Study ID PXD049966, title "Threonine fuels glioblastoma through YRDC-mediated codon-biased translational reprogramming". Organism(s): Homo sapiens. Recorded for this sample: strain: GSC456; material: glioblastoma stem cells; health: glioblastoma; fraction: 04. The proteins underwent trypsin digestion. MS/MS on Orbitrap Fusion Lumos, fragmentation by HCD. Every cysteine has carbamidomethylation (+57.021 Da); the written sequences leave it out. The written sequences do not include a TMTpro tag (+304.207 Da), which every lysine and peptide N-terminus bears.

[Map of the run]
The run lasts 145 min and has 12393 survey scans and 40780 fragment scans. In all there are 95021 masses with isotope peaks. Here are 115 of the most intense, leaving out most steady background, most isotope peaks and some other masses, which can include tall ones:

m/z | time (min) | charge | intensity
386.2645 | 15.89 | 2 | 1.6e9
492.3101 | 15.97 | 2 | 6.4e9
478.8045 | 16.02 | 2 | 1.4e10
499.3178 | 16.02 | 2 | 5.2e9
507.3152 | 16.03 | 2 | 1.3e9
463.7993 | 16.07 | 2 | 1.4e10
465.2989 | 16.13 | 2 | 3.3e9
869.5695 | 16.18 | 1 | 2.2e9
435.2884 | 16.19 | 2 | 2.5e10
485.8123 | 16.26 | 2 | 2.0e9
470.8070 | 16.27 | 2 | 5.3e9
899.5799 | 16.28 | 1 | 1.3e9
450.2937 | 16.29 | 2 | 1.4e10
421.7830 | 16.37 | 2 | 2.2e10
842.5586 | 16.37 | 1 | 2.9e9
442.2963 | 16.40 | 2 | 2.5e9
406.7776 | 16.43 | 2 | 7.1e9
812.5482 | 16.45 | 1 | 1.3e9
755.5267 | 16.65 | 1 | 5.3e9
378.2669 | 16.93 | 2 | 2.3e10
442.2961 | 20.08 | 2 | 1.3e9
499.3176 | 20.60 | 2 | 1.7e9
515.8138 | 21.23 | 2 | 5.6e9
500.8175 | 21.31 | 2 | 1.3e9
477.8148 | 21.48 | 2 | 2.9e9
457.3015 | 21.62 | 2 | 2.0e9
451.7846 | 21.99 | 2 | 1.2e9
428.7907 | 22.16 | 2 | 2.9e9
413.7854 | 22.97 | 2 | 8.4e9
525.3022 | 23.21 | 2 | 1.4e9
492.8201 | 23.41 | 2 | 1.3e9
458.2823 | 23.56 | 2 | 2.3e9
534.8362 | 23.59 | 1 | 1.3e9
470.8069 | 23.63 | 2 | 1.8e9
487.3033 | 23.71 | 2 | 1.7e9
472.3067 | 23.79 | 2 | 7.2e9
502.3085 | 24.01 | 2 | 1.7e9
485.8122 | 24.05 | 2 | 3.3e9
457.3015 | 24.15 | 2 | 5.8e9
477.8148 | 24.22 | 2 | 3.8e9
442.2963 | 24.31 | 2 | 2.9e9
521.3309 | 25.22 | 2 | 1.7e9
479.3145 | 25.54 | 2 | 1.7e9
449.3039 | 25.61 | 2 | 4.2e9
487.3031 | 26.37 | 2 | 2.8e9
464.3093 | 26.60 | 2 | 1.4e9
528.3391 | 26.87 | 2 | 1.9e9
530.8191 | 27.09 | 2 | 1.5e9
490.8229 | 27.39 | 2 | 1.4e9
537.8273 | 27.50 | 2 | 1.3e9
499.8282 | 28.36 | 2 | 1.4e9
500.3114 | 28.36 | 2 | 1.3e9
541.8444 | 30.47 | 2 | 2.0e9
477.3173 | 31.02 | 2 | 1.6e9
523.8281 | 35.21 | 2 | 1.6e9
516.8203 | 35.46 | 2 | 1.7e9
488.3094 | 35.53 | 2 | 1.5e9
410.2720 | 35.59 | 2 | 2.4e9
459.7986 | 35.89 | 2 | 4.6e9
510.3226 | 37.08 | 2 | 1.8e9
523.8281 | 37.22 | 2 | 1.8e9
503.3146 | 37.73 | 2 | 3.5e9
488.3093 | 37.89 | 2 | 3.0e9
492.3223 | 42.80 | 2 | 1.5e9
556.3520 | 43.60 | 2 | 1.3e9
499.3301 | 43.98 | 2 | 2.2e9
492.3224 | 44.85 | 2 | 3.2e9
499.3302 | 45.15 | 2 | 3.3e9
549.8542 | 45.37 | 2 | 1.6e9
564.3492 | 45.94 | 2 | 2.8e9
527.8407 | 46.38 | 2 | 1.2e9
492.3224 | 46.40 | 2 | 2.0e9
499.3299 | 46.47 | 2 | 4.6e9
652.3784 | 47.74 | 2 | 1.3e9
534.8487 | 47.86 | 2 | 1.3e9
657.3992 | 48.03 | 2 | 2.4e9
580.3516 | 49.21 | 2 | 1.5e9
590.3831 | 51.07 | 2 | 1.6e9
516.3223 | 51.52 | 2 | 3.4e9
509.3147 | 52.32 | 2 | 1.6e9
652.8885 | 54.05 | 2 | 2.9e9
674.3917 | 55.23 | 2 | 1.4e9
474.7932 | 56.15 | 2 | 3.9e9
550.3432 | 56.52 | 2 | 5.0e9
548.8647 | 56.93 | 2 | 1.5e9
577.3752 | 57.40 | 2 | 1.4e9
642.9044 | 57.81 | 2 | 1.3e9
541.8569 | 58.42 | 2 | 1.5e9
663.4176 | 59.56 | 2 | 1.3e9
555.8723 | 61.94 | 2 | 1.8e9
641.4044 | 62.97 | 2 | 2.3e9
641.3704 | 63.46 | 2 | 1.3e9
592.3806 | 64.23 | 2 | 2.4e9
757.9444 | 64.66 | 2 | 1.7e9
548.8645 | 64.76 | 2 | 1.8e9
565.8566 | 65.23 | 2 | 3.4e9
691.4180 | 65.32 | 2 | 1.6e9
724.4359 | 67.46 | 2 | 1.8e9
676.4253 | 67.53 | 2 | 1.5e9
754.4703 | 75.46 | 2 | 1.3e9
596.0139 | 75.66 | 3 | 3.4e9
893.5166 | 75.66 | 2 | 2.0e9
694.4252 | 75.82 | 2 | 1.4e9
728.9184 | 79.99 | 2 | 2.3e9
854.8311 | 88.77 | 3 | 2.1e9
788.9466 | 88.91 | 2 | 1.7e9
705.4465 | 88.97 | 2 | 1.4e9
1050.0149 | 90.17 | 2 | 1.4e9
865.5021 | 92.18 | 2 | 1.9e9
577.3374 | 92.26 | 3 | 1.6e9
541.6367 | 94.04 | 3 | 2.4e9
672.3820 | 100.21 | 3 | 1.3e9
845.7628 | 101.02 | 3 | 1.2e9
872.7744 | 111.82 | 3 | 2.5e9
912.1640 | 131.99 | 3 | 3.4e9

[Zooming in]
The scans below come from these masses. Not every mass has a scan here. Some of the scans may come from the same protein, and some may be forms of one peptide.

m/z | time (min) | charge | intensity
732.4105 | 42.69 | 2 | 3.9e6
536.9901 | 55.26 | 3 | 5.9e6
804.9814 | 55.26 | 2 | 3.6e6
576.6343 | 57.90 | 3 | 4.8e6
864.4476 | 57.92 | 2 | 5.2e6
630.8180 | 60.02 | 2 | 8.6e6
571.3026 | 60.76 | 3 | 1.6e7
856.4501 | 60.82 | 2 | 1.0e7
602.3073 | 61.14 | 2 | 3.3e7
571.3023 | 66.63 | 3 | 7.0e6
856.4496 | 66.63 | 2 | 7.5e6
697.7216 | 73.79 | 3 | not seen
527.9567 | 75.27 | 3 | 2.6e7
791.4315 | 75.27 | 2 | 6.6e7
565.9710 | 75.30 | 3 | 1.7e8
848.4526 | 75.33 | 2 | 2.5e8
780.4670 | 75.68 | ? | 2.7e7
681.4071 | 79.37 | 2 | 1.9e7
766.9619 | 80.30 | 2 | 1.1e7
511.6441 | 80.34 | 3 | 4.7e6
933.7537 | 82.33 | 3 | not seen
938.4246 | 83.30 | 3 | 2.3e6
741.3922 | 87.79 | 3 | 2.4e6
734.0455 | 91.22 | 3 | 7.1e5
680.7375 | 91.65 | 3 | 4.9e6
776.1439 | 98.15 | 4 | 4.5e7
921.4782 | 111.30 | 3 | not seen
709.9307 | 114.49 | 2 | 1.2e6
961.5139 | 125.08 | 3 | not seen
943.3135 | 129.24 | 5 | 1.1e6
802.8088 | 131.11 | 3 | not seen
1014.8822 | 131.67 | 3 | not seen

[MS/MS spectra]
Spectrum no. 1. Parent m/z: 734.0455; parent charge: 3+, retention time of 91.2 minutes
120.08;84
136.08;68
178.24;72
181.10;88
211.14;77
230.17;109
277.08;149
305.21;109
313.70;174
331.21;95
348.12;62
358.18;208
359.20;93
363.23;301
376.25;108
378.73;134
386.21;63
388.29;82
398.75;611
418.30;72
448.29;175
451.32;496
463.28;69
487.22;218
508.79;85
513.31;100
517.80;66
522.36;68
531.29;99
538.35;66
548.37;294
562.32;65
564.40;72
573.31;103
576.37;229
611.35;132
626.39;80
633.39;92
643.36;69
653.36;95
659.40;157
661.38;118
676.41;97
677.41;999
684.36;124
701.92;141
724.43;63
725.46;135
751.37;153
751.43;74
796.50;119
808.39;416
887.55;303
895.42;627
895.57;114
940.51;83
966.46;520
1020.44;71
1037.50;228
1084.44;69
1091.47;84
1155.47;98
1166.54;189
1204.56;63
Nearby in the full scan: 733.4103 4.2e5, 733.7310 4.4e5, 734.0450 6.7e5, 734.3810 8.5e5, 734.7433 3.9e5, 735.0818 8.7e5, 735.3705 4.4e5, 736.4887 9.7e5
What it could be:
  TGLTPLM(ox)EAASGGYAEVGR: firm, 99%
What each peak is: 136.08 Y immonium; 211.14 int. PL; 277.08 int. M(ox)E; 305.21 intact tag; 331.21 y(3); 348.12 int. M(ox)EA; 358.18 int. PLM(ox); 463.28 b(2); 487.22 int. PLM(ox)E; 531.29 y(5); 548.37 a(3); 576.37 b(3); 659.40 b(4)-H2O; 677.41 b(4); 751.37 y(7); 808.39 y(8); 887.55 b(6); 895.42 y(9); 966.46 y(10); 1037.50 y(11); 1166.54 y(12)

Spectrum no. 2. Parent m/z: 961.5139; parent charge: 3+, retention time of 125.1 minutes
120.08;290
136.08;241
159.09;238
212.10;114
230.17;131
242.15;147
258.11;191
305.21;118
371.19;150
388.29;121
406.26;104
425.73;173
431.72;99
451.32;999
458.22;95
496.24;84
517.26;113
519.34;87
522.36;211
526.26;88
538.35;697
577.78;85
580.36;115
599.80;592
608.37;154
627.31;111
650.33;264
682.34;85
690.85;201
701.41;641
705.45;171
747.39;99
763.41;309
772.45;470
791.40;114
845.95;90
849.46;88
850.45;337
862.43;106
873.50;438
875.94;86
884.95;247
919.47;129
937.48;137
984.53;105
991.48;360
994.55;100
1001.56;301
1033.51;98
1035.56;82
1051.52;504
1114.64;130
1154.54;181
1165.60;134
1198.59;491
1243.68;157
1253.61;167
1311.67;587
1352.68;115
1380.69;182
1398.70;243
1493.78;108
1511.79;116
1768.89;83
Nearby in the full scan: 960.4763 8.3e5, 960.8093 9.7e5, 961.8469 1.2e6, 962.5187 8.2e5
What it could be:
  TEDLSSNFLSLQEIQTAYSK: firm, 99%
What each peak is: 120.08 F immonium; 136.08 Y immonium; 242.15 int. LQ; 258.11 int. QE; 305.21 intact tag; 371.19 int. LQE; 406.26 b(1); 451.32 y(1); 458.22 int. SLQE; 538.35 y(2); 650.33 b(3); 701.41 y(3); 763.41 b(4); 772.45 y(4); 850.45 b(5); 873.50 y(5); 919.47 b(6)-H2O; 937.48 b(6); 984.53 y(6)-NH3; 1001.56 y(6); 1033.51 b(7)-H2O; 1051.52 b(7); 1114.64 y(7); 1165.60 y(18)-H2O^2; 1198.59 b(8); 1243.68 y(8); 1311.67 b(9); 1380.69 b(10)-H2O; 1398.70 b(10); 1493.78 b(11)-H2O; 1511.79 b(11); 1768.89 b(13)

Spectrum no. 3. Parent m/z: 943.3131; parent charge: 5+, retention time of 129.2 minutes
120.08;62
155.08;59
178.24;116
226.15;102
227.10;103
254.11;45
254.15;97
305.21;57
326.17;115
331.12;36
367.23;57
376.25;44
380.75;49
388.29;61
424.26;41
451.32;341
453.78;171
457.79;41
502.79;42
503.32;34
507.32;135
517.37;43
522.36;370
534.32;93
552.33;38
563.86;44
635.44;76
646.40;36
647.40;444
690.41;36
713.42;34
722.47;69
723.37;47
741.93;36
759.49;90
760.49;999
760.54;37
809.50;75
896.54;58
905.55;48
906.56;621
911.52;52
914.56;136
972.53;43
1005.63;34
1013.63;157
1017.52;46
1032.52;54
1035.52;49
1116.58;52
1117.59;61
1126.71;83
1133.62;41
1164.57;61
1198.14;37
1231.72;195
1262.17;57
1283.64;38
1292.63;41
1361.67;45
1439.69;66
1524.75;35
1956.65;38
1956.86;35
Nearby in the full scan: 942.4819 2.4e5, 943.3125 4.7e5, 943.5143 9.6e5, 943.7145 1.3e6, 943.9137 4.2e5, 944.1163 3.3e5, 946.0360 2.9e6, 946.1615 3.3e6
What it could be:
  ASAILPGVLGSETLSNEVFQESEEEKQPEVPSSLAK: firm, 99%
What each peak is: 120.08 F immonium; 155.08 int. PG; 227.10 int. PE; 254.15 int. PGV; 305.21 intact tag; 326.17 int. PEV; 331.12 int. SNE; 367.23 int. LPGV; 376.25 b(1); 424.26 int. PGVLG; 451.32 y(1); 453.78 y(6)^2; 503.32 y(7)^2; 522.36 y(2); 534.32 b(3); 635.44 y(3); 647.40 b(4); 690.41 int. EKQ; 722.47 y(4); 760.49 b(5); 809.50 y(5); 896.54 y(11)^2; 906.56 y(6); 914.56 b(7); 1005.63 y(7); 1013.63 b(8); 1126.71 b(9); 1133.62 y(15)^2; 1198.14 y(16)^2; 1231.72 y(9); 1262.17 y(17)^2

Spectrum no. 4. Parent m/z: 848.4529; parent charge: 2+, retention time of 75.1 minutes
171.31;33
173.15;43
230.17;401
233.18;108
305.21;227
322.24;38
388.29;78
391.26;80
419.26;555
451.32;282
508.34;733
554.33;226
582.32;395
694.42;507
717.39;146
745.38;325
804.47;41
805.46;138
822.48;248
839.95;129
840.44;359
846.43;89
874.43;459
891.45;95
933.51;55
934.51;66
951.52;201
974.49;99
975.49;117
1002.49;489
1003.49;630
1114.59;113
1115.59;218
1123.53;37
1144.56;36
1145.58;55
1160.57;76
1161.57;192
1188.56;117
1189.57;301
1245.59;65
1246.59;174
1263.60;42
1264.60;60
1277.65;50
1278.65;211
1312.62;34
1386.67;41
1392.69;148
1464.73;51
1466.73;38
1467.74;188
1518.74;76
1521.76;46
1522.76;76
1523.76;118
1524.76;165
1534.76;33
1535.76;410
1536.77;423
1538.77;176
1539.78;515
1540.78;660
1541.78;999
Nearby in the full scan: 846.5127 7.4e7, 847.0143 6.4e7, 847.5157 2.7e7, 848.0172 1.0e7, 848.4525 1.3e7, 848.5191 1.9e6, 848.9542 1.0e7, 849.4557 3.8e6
What it could be:
  NYYEQWGK: firm, 99%
What each peak is: 305.21 intact tag; 391.26 a(1); 419.26 b(1); 451.32 y(1); 508.34 y(2); 554.33 a(2); 582.32 b(2); 694.42 y(3); 717.39 a(3); 745.38 b(3); 804.47 y(4)-H2O; 805.46 y(4)-NH3; 822.48 y(4); 846.43 a(4); 874.43 b(4); 933.51 y(5)-H2O; 951.52 y(5); 974.49 a(5); 975.49 a(5) 13C; 1002.49 b(5); 1114.59 y(6); 1160.57 a(6); 1188.56 b(6); 1245.59 b(7); 1277.65 y(7)

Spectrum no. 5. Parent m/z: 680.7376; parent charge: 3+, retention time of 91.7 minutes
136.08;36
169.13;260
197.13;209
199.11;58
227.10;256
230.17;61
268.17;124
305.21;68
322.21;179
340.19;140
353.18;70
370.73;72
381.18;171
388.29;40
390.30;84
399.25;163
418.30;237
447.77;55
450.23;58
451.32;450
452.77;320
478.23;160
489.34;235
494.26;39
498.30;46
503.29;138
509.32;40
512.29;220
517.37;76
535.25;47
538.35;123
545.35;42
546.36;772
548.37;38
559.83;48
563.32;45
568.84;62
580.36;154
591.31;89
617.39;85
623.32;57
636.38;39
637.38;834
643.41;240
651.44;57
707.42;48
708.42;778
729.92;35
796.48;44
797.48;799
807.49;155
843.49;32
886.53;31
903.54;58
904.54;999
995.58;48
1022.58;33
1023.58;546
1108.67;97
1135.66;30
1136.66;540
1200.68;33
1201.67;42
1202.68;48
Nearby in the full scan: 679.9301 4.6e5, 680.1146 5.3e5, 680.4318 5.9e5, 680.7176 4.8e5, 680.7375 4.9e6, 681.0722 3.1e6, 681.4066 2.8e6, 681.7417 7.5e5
What it could be:
  LAGPPGPELPVAGEK: firm, 99%
What each peak is: 169.13 int. PV-CO; 197.13 int. PV; 199.11 int. PE-CO; 227.10 int. PE; 268.17 int. PVA; 305.21 intact tag; 340.19 int. PEL; 381.18 int. PGPE; 390.30 a(1); 418.30 b(1); 451.32 y(1); 452.77 y(6)^2; 478.23 int. PPGPE; 489.34 b(2); 494.26 int. PGPEL; 509.32 y(7)^2; 546.36 b(3); 580.36 y(2); 591.31 int. PPGPEL; 637.38 y(3); 643.41 b(4); 708.42 y(4); 797.48 b(6); 807.49 y(5); 886.53 y(6)-H2O; 904.54 y(6); 995.58 a(8); 1023.58 b(8); 1108.67 a(9); 1136.66 b(9)

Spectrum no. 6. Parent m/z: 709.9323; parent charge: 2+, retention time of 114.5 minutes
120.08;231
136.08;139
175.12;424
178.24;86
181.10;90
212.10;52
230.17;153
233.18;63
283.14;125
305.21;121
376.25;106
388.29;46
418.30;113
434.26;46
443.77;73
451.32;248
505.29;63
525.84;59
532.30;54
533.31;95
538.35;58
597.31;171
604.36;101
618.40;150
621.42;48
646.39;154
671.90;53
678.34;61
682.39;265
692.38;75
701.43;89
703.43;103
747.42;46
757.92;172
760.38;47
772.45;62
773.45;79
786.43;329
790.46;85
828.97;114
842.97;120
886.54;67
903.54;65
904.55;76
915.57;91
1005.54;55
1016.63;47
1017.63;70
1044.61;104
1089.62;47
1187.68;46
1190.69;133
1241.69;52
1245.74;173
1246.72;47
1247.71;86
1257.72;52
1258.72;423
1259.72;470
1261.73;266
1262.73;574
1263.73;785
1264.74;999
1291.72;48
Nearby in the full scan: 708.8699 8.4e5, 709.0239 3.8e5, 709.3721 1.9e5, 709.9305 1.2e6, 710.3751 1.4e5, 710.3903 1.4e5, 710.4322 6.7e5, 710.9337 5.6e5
What it could be:
  AEVVSLLLDR: good, 90%
What each peak is: 175.12 y(1); 305.21 intact tag; 376.25 b(1); 505.29 b(2); 604.36 b(3); 703.43 b(4); 772.45 b(5)-H2O; 790.46 b(5); 903.54 b(6); 1016.63 b(7)

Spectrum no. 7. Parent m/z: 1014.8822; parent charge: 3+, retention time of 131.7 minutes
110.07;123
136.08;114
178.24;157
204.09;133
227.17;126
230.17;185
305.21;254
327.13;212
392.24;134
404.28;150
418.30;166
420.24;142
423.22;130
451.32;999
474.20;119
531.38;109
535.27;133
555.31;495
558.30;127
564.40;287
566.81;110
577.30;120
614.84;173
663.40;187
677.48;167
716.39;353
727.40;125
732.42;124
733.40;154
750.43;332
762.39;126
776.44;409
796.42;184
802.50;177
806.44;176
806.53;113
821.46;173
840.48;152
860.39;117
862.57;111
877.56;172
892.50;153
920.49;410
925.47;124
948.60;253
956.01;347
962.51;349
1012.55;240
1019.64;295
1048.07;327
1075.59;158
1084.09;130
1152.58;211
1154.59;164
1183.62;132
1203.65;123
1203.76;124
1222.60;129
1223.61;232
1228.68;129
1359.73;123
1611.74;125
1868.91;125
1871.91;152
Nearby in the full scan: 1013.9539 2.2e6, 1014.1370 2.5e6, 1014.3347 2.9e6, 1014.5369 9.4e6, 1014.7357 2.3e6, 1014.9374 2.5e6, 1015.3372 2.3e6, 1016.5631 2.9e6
What it could be:
  VLSGDPQNLSDVDAFNLLLEM(ox)K: good, 90%
What each peak is: 305.21 intact tag; 404.28 b(1); 451.32 y(1); 663.40 y(3)-CH4SO; 727.40 y(3); 776.44 b(5); 840.48 y(4); 956.01 y(14)-NH3^2; 1228.68 b(9)

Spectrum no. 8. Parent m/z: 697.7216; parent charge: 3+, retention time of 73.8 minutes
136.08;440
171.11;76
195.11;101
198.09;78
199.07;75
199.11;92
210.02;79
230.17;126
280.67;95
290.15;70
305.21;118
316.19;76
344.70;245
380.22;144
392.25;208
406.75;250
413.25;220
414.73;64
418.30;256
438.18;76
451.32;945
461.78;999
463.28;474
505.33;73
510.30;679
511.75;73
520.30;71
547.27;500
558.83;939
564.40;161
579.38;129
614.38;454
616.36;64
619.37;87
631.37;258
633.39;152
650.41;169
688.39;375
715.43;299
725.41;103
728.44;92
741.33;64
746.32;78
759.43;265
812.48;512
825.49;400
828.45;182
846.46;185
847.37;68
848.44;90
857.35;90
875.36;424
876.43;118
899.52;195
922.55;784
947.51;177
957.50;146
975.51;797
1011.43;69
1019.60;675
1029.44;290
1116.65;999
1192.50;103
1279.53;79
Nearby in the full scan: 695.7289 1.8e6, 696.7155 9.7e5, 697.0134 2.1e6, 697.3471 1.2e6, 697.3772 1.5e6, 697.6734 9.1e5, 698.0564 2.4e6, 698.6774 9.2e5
What it could be:
  SAPAGASEPPPPGGVGLGIR: firm, 99%
What each peak is: 171.11 int. GL; 195.11 int. PP; 305.21 intact tag; 392.25 b(1); 413.25 y(9)^2; 461.78 y(10)^2; 463.28 b(2); 510.30 y(11)^2; 558.83 y(12)^2; 631.37 b(4); 688.39 b(5); 728.44 y(8); 759.43 b(6); 825.49 y(9); 828.45 b(7)-H2O; 846.46 b(7); 922.55 y(10); 947.51 a(8); 957.50 b(8)-H2O; 975.51 b(8); 1019.60 y(11); 1116.65 y(12)

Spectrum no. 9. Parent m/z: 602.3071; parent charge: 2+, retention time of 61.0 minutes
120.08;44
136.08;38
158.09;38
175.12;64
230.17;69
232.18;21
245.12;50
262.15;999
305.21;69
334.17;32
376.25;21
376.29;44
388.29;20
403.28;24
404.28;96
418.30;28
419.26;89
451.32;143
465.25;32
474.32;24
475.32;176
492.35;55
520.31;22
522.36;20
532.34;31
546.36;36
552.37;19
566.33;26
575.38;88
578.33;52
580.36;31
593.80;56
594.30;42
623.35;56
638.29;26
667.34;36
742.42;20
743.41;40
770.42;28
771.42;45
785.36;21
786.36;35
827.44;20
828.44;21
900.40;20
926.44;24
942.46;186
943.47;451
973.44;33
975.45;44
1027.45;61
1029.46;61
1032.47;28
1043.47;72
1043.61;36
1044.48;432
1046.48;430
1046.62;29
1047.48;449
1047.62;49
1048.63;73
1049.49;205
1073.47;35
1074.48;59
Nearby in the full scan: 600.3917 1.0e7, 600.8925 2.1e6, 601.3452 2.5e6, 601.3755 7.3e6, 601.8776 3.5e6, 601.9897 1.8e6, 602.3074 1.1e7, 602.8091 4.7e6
What it could be:
  NFGFGDSR: firm, 99%
What each peak is: 120.08 F immonium; 158.09 y(1)-NH3; 175.12 y(1); 245.12 y(2)-NH3; 262.15 y(2); 305.21 intact tag; 419.26 b(1); 566.33 b(2); 623.35 b(3); 638.29 y(6); 742.42 a(4); 770.42 b(4); 785.36 y(7); 827.44 b(5); 828.44 b(5) 13C; 942.46 b(6)

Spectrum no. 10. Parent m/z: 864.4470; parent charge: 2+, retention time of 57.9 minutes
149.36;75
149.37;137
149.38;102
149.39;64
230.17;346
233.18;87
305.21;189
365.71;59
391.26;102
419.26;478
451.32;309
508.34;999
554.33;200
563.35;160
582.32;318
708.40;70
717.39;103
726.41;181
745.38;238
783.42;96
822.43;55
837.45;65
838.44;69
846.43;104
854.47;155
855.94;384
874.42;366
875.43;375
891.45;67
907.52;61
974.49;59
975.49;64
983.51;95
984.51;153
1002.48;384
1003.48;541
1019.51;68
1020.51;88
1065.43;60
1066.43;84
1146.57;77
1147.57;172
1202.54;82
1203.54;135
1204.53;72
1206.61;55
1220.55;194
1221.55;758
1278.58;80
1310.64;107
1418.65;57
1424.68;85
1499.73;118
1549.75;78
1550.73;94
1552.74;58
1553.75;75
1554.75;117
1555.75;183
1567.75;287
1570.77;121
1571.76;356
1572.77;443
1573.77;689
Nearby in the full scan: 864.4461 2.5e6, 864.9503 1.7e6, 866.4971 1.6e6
Relative to scan 4, this peptide measures about 31.99 Da heavier. Shared peaks include scan 4's b(1), b(2), b(3), b(4), b(5), y(1) and y(2). Moved by the same mass: that scan's b(6) to 1220.55, y(3) to 726.41, y(4) to 854.47, y(5) to 983.51, y(6) to 1146.57.
What it could be:
  NYYEQW(diox)GK: good, 90%
What each peak is: 305.21 intact tag; 391.26 a(1); 419.26 b(1); 451.32 y(1); 508.34 y(2); 554.33 a(2); 582.32 b(2); 708.40 y(3)-H2O; 717.39 a(3); 726.41 y(3); 745.38 b(3); 846.43 a(4); 854.47 y(4); 874.42 b(4); 875.43 b(4) 13C; 974.49 a(5); 975.49 a(5) 13C; 983.51 y(5); 1002.48 b(5); 1146.57 y(6); 1202.54 b(6)-H2O; 1220.55 b(6)

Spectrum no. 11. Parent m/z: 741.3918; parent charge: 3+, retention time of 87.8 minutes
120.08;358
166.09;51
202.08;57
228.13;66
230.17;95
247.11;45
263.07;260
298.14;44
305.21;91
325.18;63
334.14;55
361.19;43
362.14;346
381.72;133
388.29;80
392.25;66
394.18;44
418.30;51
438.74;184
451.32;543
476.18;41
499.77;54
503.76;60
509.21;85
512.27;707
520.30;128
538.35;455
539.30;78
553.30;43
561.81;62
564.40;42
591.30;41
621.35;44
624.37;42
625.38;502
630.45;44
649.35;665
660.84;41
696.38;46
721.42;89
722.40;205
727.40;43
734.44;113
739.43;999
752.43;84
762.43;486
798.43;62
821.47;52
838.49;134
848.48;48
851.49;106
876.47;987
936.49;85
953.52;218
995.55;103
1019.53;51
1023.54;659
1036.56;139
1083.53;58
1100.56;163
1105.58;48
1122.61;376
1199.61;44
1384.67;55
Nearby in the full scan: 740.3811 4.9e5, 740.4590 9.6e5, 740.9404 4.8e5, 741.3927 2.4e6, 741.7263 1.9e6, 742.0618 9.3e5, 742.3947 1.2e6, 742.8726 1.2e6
What it could be:
  SQELNFVM(ox)DVNSSK: firm, 99%
What each peak is: 120.08 F immonium; 202.08 int. NS; 228.13 int. LN; 247.11 int. VM(ox); 263.07 int. M(ox)D; 305.21 intact tag; 361.19 int. NFV; 362.14 int. VM(ox)D; 392.25 b(1); 394.18 int. FVM(ox); 451.32 y(1); 476.18 int. M(ox)DVN; 509.21 int. FVM(ox)D; 520.30 b(2); 538.35 y(2); 621.35 a(3); 625.38 y(3); 649.35 b(3); 721.42 y(4)-H2O; 722.40 y(4)-NH3; 734.44 a(4); 739.43 y(4); 762.43 b(4); 821.47 y(5)-NH3; 838.49 y(5); 848.48 a(5); 876.47 b(5); 936.49 y(6)-NH3; 953.52 y(6); 995.55 a(6); 1023.54 b(6); 1036.56 y(7)-CH4SO; 1083.53 y(7)-NH3; 1100.56 y(7); 1105.58 b(7)-NH3; 1122.61 b(7); 1384.67 b(9)

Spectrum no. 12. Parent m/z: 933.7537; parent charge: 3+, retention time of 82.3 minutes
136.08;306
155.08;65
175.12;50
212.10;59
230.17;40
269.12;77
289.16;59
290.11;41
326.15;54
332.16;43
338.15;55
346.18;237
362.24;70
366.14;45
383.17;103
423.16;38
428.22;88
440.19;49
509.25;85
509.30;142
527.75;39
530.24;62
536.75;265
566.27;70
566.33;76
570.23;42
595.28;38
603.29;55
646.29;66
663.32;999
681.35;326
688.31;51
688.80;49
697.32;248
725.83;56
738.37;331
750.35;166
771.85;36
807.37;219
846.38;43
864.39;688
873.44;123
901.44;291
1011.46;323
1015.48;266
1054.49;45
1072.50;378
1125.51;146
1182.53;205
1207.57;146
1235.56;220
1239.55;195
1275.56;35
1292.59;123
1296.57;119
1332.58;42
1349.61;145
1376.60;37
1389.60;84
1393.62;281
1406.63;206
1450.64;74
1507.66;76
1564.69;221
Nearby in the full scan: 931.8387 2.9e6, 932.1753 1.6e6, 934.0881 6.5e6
What it could be:
  GFGDGYNGYGGGPGGGNFGGSPGYGGGR: firm, 99%
What each peak is: 136.08 Y immonium; 155.08 int. GP; 175.12 y(1); 212.10 int. GGP; 269.12 int. GGGP; 289.16 y(3); 332.16 y(7)^2; 346.18 y(4); 362.24 b(1); 383.17 int. PGGGN; 509.25 y(5); 509.30 b(2); 530.24 int. PGGGNF; 566.27 y(6); 566.33 b(3); 646.29 y(7)-NH3; 663.32 y(7); 681.35 b(4); 688.31 y(16)-H2O^2; 688.80 y(16)-NH3^2; 697.32 y(16)^2; 725.83 y(17)^2; 738.37 b(5); 750.35 y(8); 807.37 y(9); 846.38 y(10)-H2O; 864.39 y(10); 873.44 a(6); 901.44 b(6); 1011.46 y(11); 1015.48 b(7); 1054.49 b(8)-H2O; 1072.50 b(8); 1125.51 y(12); 1182.53 y(13); 1207.57 a(9); 1235.56 b(9); 1239.55 y(14); 1275.56 b(10)-NH3; 1292.59 b(10); 1296.57 y(15); 1332.58 b(11)-NH3; 1349.61 b(11); 1376.60 y(16)-NH3; 1389.60 b(12)-NH3; 1393.62 y(16); 1406.63 b(12); 1450.64 y(17); 1507.66 y(18); 1564.69 y(19)

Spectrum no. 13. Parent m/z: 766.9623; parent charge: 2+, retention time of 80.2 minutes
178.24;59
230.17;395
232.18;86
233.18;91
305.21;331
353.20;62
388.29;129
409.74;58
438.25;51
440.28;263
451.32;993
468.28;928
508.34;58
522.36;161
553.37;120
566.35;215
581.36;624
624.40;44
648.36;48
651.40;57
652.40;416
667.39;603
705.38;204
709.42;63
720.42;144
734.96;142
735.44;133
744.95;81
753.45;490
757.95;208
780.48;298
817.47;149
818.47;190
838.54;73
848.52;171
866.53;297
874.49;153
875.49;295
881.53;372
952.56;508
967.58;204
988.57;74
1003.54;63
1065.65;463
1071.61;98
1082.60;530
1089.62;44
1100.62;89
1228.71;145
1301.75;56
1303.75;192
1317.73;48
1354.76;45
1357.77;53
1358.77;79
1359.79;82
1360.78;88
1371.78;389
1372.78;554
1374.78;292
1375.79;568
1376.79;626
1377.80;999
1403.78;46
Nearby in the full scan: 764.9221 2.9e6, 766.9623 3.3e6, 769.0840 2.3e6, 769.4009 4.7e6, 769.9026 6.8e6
What it could be:
  YIATITDK: firm, 99%
What each peak is: 305.21 intact tag; 440.28 a(1); 451.32 y(1); 468.28 b(1); 553.37 a(2); 566.35 y(2); 581.36 b(2); 624.40 a(3); 652.40 b(3); 667.39 y(3); 735.44 b(4)-H2O; 753.45 b(4); 757.95 precursor-H2O^2; 780.48 y(4); 838.54 a(5); 848.52 b(5)-H2O; 866.53 b(5); 881.53 y(5); 952.56 y(6); 967.58 b(6); 1065.65 y(7); 1082.60 b(7)

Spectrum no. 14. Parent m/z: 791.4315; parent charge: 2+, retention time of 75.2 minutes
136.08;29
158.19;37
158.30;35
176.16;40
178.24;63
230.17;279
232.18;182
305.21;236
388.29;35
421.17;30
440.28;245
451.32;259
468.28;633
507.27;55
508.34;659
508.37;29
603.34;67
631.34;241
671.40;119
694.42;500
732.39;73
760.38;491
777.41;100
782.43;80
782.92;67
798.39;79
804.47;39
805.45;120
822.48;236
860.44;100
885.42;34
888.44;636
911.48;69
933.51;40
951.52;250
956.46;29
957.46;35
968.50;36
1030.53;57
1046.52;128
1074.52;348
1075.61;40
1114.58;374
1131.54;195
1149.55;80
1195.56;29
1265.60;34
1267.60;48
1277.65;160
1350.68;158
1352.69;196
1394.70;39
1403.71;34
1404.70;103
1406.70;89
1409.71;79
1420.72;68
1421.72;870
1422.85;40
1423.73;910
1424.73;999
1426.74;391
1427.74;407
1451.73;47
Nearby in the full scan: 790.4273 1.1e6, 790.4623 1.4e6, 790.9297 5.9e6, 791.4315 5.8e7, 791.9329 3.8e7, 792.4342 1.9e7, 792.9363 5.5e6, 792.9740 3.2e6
Compared with scan 4, the neutral mass is about 114.04 Da lighter. Shared peaks include scan 4's y(1), y(2), y(3), y(4), y(5) and y(6). Shifted by that mass: that scan's b(2) to 468.28 (b(1) here), b(3) to 631.34 (b(2) here), b(4) to 760.38 (b(3) here), b(5) to 888.44 (b(4) here), b(6) to 1074.52 (b(5) here).
What it could be:
  YYEQWGK: firm, 99%
What each peak is: 136.08 Y immonium; 305.21 intact tag; 421.17 int. YEQ; 440.28 a(1); 451.32 y(1); 468.28 b(1); 508.34 y(2); 603.34 a(2); 631.34 b(2); 694.42 y(3); 732.39 a(3); 760.38 b(3); 782.43 precursor-H2O^2; 782.92 precursor-NH3^2; 804.47 y(4)-H2O; 805.45 y(4)-NH3; 822.48 y(4); 860.44 a(4); 888.44 b(4); 933.51 y(5)-H2O; 951.52 y(5); 1046.52 a(5); 1074.52 b(5); 1114.58 y(6); 1131.54 b(6)

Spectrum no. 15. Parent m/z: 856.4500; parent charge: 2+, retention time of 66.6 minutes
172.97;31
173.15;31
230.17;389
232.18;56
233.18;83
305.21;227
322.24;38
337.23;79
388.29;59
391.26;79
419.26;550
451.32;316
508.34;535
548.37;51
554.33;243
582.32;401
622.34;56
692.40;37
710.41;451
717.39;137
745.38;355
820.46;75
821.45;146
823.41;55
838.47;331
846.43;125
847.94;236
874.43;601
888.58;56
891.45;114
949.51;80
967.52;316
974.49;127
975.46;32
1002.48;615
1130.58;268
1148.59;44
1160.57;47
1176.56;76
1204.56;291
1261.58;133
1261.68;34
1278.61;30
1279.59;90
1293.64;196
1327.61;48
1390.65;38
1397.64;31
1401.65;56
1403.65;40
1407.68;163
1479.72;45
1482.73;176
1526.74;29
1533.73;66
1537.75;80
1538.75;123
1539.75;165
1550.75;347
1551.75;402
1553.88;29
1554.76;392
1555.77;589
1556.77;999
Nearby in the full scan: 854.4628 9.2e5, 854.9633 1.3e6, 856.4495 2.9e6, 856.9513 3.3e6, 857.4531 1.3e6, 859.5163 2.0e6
Compared with scan 4, the neutral mass is about 15.99 Da heavier. Shared peaks include scan 4's b(1), b(2), b(3), b(4), b(5), y(1) and y(2). Moved by the same mass: that scan's b(6) to 1204.56, b(7) to 1261.58, y(3) to 710.41, y(4) to 838.47, y(5) to 967.52.
What it could be:
  NYYEQW(ox)GK: good, 90%
What each peak is: 305.21 intact tag; 391.26 a(1); 419.26 b(1); 451.32 y(1); 508.34 y(2); 554.33 a(2); 582.32 b(2); 692.40 y(3)-H2O; 710.41 y(3); 717.39 a(3); 745.38 b(3); 820.46 y(4)-H2O; 821.45 y(4)-NH3; 838.47 y(4); 846.43 a(4); 847.94 precursor-NH3^2; 874.43 b(4); 949.51 y(5)-H2O; 967.52 y(5); 974.49 a(5); 1002.48 b(5); 1130.58 y(6); 1176.56 a(6); 1204.56 b(6); 1261.58 b(7); 1293.64 y(7)

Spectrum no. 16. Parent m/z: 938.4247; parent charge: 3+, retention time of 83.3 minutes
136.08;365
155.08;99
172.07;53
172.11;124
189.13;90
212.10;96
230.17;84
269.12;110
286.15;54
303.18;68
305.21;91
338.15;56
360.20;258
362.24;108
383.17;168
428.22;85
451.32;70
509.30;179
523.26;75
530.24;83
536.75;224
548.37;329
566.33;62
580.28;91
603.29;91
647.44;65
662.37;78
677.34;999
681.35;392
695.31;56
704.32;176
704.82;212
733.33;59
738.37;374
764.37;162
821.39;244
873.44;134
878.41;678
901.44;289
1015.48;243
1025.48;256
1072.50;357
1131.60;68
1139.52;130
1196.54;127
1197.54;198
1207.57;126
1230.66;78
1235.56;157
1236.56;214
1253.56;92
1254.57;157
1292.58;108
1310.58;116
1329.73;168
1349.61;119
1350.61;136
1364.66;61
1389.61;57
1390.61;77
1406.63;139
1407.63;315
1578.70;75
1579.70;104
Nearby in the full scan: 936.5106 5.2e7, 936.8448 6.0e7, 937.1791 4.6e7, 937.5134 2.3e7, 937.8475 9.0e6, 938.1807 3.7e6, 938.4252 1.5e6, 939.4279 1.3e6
Against scan 12, this peptide measures about 14.01 Da heavier. Shared peaks include scan 12's b(5), b(6), b(7), b(8), b(9), b(10), b(11) and b(12). Moved by the same mass: scan 12's y(1) to 189.13, y(3) to 303.18, y(4) to 360.20, y(5) to 523.26, y(6) to 580.28.
What it could be:
  GFGDGYNGYGGGPGGGNFGGSPGYGGGR(me): good, 90%
What each peak is: 136.08 Y immonium; 155.08 int. GP; 172.07 int. NG; 172.11 y(1)-NH3; 189.13 y(1); 212.10 int. GGP; 269.12 int. GGGP; 286.15 y(3)-NH3; 303.18 y(3); 305.21 intact tag; 360.20 y(4); 362.24 b(1); 383.17 int. PGGGN; 509.30 b(2); 523.26 y(5); 530.24 int. PGGGNF; 566.33 b(3); 580.28 y(6); 677.34 y(7); 681.35 b(4); 695.31 y(16)-H2O^2; 704.32 y(16)^2; 704.82 y(16)^2 13C; 738.37 b(5); 764.37 y(8); 821.39 y(9); 873.44 a(6); 878.41 y(10); 901.44 b(6); 1015.48 b(7); 1025.48 y(11); 1072.50 b(8); 1139.52 y(12); 1196.54 y(13); 1207.57 a(9); 1235.56 b(9); 1236.56 b(9) 13C; 1253.56 y(14); 1292.58 b(10); 1310.58 y(15); 1349.61 b(11); 1350.61 b(11) 13C; 1389.61 b(12)-NH3; 1390.61 y(16)-NH3; 1406.63 b(12); 1407.63 y(16); 1578.70 y(19); 1579.70 y(19) 13C

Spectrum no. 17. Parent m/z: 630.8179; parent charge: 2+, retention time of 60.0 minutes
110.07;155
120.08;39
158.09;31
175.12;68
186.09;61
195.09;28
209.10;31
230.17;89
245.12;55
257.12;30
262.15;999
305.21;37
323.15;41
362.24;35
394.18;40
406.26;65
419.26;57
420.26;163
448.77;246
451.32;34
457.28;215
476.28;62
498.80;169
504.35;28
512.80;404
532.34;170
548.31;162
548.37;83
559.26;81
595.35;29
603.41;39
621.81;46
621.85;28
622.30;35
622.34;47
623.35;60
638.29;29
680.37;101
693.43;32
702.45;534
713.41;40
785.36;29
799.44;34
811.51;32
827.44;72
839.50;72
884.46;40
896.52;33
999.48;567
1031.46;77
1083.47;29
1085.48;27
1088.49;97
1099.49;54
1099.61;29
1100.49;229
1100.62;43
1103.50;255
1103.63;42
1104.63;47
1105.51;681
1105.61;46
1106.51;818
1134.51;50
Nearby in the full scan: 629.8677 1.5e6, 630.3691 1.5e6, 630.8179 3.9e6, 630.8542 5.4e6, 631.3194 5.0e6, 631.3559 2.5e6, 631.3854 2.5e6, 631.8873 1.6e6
Compared with scan 9, this peptide measures about 57.02 Da heavier. The peaks in common include that scan's y(1), y(2), y(6) and y(7). Shifted by that mass: that scan's b(1) to 476.28 (b(2) here), b(2) to 623.35 (b(3) here), b(3) to 680.37 (b(4) here), b(4) to 827.44 (b(5) here), b(5) to 884.46 (b(6) here).
What it could be:
  GNFGFGDSR: firm, 99%
What each peak is: 120.08 F immonium; 158.09 y(1)-NH3; 175.12 y(1); 245.12 y(2)-NH3; 262.15 y(2); 305.21 intact tag; 362.24 b(1); 476.28 b(2); 595.35 a(3); 621.81 precursor-H2O^2; 622.30 precursor-NH3^2; 623.35 b(3); 638.29 y(6); 680.37 b(4); 785.36 y(7); 799.44 a(5); 827.44 b(5); 884.46 b(6); 999.48 b(7)

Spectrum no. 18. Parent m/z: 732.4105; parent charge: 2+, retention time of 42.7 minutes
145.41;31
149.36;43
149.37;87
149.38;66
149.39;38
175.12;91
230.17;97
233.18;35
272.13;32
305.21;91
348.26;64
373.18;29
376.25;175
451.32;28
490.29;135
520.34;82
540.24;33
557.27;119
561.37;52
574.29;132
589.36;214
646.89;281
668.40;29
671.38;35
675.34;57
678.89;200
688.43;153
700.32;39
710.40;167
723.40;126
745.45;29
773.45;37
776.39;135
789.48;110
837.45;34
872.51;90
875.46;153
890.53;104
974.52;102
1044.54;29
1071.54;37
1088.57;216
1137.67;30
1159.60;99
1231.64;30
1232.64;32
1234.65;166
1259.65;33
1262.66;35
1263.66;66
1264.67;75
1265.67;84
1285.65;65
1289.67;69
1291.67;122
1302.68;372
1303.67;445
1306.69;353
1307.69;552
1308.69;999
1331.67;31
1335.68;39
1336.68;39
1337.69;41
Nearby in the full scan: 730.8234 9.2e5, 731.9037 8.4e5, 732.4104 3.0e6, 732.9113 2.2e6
What it could be:
  ANVVTTPSTNR: firm, 99%
What each peak is: 175.12 y(1); 272.13 y(2)-NH3; 305.21 intact tag; 348.26 a(1); 373.18 y(3)-NH3; 376.25 b(1); 490.29 b(2); 557.27 y(5)-NH3; 561.37 a(3); 574.29 y(5); 589.36 b(3); 675.34 y(6); 688.43 b(4); 723.40 precursor-H2O^2; 776.39 y(7); 789.48 b(5); 872.51 b(6)-H2O; 875.46 y(8); 890.53 b(6); 974.52 y(9); 1071.54 y(10)-NH3; 1088.57 y(10)

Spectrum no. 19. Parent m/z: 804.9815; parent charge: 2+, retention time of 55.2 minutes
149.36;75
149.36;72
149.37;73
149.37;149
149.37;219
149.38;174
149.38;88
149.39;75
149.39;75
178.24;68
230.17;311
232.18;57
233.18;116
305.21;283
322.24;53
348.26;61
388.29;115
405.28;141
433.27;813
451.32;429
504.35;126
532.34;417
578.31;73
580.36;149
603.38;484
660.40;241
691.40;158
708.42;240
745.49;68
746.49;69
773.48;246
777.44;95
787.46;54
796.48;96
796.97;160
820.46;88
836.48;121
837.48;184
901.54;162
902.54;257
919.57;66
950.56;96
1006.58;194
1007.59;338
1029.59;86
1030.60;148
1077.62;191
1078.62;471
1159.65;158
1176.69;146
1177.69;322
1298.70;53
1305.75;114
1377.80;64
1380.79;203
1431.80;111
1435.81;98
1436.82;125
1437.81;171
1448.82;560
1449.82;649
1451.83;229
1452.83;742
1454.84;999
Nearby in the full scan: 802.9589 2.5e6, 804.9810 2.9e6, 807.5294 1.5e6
What it could be:
  QVAGLQQEK: firm, 99%
What each peak is: 305.21 intact tag; 405.28 a(1); 433.27 b(1); 451.32 y(1); 504.35 a(2); 532.34 b(2); 580.36 y(2); 603.38 b(3); 660.40 b(4); 691.40 y(3)-NH3; 708.42 y(3); 745.49 a(5); 773.48 b(5); 836.48 y(4); 901.54 b(6); 1006.58 y(6); 1029.59 b(7); 1077.62 y(7); 1176.69 y(8)

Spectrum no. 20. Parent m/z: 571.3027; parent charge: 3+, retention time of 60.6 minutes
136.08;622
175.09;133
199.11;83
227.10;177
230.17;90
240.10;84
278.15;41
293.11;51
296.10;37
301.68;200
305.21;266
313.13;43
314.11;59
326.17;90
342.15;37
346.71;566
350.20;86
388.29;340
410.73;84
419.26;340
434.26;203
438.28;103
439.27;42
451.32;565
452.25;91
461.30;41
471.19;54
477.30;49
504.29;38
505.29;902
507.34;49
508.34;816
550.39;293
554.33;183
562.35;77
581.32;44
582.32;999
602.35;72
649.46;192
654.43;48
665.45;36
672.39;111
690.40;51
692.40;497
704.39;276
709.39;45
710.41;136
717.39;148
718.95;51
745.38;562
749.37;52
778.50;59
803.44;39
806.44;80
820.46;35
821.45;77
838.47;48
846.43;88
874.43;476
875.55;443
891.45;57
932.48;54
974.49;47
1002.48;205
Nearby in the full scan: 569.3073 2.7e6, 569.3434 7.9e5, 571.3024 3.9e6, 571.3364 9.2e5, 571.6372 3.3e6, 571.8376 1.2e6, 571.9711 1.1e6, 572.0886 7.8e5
The same neutral mass as scan 15, in a different charge state, but 6 min earlier. The peaks in common include scan 15's b(2), b(3), b(4), b(5), y(1), y(2), y(3) and y(4).
What it could be:
  NYYEQW(ox)GK: good, 90%
What each peak is: 136.08 Y immonium; 293.11 int. YE; 305.21 intact tag; 419.26 b(1); 451.32 y(1); 508.34 y(2); 554.33 a(2); 582.32 b(2); 692.40 y(3)-H2O; 710.41 y(3); 717.39 a(3); 745.38 b(3); 820.46 y(4)-H2O; 821.45 y(4)-NH3; 838.47 y(4); 846.43 a(4); 874.43 b(4); 974.49 a(5); 1002.48 b(5)

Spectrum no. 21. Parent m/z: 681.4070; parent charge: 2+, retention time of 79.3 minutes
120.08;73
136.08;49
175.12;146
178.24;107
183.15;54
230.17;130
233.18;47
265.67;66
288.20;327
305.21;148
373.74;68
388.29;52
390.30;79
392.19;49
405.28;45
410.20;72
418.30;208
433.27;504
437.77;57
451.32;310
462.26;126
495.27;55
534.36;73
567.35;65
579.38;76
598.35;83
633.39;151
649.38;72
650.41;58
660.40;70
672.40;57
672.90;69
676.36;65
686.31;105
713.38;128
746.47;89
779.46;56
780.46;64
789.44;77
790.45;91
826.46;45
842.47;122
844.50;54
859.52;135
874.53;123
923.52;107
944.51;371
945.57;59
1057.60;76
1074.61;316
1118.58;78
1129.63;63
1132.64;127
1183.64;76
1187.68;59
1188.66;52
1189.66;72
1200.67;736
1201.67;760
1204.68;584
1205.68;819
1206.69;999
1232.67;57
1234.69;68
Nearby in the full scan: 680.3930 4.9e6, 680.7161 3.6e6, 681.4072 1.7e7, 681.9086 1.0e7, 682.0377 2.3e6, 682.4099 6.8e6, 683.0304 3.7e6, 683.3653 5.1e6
What it could be:
  ISQLQAELR: firm, 99%
What each peak is: 175.12 y(1); 288.20 y(2); 305.21 intact tag; 390.30 a(1); 418.30 b(1); 633.39 b(3); 672.40 precursor-H2O^2; 672.90 precursor-NH3^2; 746.47 b(4); 874.53 b(5); 944.51 y(8); 945.57 b(6); 1074.61 b(7); 1187.68 b(8)

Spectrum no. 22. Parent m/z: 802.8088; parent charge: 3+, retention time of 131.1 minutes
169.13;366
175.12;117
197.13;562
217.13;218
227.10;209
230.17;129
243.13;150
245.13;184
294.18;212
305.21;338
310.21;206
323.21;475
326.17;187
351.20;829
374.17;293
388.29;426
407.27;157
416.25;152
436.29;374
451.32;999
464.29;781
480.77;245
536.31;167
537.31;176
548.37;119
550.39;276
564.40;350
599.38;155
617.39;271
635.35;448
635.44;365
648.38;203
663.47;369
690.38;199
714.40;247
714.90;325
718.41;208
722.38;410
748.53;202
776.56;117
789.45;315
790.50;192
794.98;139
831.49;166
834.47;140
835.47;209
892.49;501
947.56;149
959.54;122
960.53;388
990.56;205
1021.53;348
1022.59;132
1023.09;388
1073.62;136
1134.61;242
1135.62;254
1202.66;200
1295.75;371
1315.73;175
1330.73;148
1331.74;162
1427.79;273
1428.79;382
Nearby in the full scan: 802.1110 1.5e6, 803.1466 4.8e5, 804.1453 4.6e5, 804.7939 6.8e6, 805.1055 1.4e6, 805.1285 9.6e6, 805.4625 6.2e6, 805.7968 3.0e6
What it could be:
  N(deam)VQALEIELQSQLALK: good, 85%
  NVQ(deam)ALEIELQSQLALK: speculative, 15%
Localization is not certain.
What each peak is under the best match: 305.21 intact tag; 451.32 y(1); 564.40 y(2); 635.44 y(3); 718.41 b(4); 748.53 y(4); 831.49 b(5); 960.53 b(6); 1073.62 b(7); 1202.66 b(8)

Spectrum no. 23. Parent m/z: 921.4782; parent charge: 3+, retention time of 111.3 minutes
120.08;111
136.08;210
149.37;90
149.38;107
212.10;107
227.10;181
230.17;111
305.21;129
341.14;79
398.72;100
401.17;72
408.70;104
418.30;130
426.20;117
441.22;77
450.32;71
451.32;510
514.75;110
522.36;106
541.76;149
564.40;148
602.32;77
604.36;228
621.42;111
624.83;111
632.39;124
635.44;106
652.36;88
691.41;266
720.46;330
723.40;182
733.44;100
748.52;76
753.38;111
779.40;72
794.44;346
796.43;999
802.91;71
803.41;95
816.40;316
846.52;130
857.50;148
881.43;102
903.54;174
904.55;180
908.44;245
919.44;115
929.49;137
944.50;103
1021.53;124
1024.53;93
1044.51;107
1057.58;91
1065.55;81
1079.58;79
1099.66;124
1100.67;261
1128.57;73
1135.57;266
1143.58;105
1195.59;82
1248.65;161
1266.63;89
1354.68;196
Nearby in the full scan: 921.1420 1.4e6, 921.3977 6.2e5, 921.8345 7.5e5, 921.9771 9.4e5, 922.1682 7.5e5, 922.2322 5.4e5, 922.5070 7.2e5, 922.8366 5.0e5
What it could be:
  NWSTDLNIQEIM(ox)TVPPPSVSGR as its M+1 isotope: good, 90%
What each peak is: 305.21 intact tag; 398.72 y(8)^2; 602.32 y(6); 779.40 y(8)-NH3; 796.43 y(8); 908.44 b(5); 1021.53 b(6); 1079.58 y(11)-CH4SO; 1135.57 b(7); 1143.58 y(11); 1248.65 b(8)

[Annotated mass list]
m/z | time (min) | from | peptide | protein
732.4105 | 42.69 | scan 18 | ANVVTTPSTNR | ANKHD1
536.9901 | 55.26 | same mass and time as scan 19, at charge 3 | QVAGLQQEK | FYCO1
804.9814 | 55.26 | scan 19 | QVAGLQQEK | FYCO1
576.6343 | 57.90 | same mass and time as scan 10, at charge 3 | NYYEQW(diox)GK | HNRNPA2B1
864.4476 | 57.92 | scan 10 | NYYEQW(diox)GK | HNRNPA2B1
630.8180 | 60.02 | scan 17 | GNFGFGDSR | HNRNPA2B1
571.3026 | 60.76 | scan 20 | NYYEQW(ox)GK | HNRNPA2B1
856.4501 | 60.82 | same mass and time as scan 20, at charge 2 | NYYEQW(ox)GK | HNRNPA2B1
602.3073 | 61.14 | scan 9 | NFGFGDSR | HNRNPA2B1
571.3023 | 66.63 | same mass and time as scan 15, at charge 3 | NYYEQW(ox)GK | HNRNPA2B1
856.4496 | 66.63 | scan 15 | NYYEQW(ox)GK | HNRNPA2B1
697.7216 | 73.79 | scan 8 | SAPAGASEPPPPGGVGLGIR | ANKHD1
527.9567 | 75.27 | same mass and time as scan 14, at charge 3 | YYEQWGK | HNRNPA2B1
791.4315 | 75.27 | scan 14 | YYEQWGK | HNRNPA2B1
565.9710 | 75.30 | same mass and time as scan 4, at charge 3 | NYYEQWGK | HNRNPA2B1
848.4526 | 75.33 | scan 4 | NYYEQWGK | HNRNPA2B1
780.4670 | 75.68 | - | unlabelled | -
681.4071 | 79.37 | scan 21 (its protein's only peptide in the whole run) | ISQLQAELR | B3GAT3 (rests on one peptide)
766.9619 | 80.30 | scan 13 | YIATITDK | ANKHD1 (or a close relative)
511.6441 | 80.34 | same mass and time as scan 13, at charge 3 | YIATITDK | ANKHD1 (or a close relative)
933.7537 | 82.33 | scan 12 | GFGDGYNGYGGGPGGGNFGGSPGYGGGR | HNRNPA2B1
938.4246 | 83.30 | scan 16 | GFGDGYNGYGGGPGGGNFGGSPGYGGGR(me) | HNRNPA2B1
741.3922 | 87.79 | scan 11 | SQELNFVM(ox)DVNSSK | ANKHD1
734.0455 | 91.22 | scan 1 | TGLTPLM(ox)EAASGGYAEVGR | ANKHD1 (or a close relative)
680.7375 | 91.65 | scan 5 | LAGPPGPELPVAGEK | FYCO1
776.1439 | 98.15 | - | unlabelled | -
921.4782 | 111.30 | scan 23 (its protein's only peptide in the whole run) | NWSTDLNIQEIM(ox)TVPPPSVSGR as its M+1 isotope | TRABD (rests on one peptide)
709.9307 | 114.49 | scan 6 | AEVVSLLLDR | ANKHD1
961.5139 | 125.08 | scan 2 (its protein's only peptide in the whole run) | TEDLSSNFLSLQEIQTAYSK | MTMR12 (rests on one peptide)
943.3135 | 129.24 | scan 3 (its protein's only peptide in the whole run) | ASAILPGVLGSETLSNEVFQESEEEKQPEVPSSLAK | NIBAN1 (rests on one peptide)
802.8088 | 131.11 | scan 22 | N(deam)VQALEIELQSQLALK (site uncertain) | KRT10 (or a close relative), a contaminant
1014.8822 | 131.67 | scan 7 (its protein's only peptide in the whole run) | VLSGDPQNLSDVDAFNLLLEM(ox)K | TRABD (rests on one peptide)

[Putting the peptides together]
- Scans 1, 6, 8, 11, 13 and 18: 6 peptides of Ankyrin repeat and KH domain-containing protein 1 (ANKHD1, Q8IWZ3). These scans cover residues 23-42, 1237-1246, 1256-1274, 1393-1400, 1533-1543 and 1611-1624 of its 2542 residues. 2 of the peptides could also come from a close relative.
- Scans 4, 9, 10, 12, 14, 15, 16, 17 and 20: 5 peptides of Heterogeneous nuclear ribonucleoproteins A2/B1 (HNRNPA2B1, P22626). These scans cover residues 39-46, 205-213 and 239-266 of its 353 residues.
- Scans 5 and 19: 2 peptides of FYVE and coiled-coil domain-containing protein 1 (FYCO1, Q9BQS8). These scans cover residues 556-570 and 950-958 of its 1478 residues.
- Scans 7 and 23: 2 peptides of TraB domain-containing protein (TRABD, Q9H4I3). These scans cover residues 29-50 and 307-328 of its 376 residues.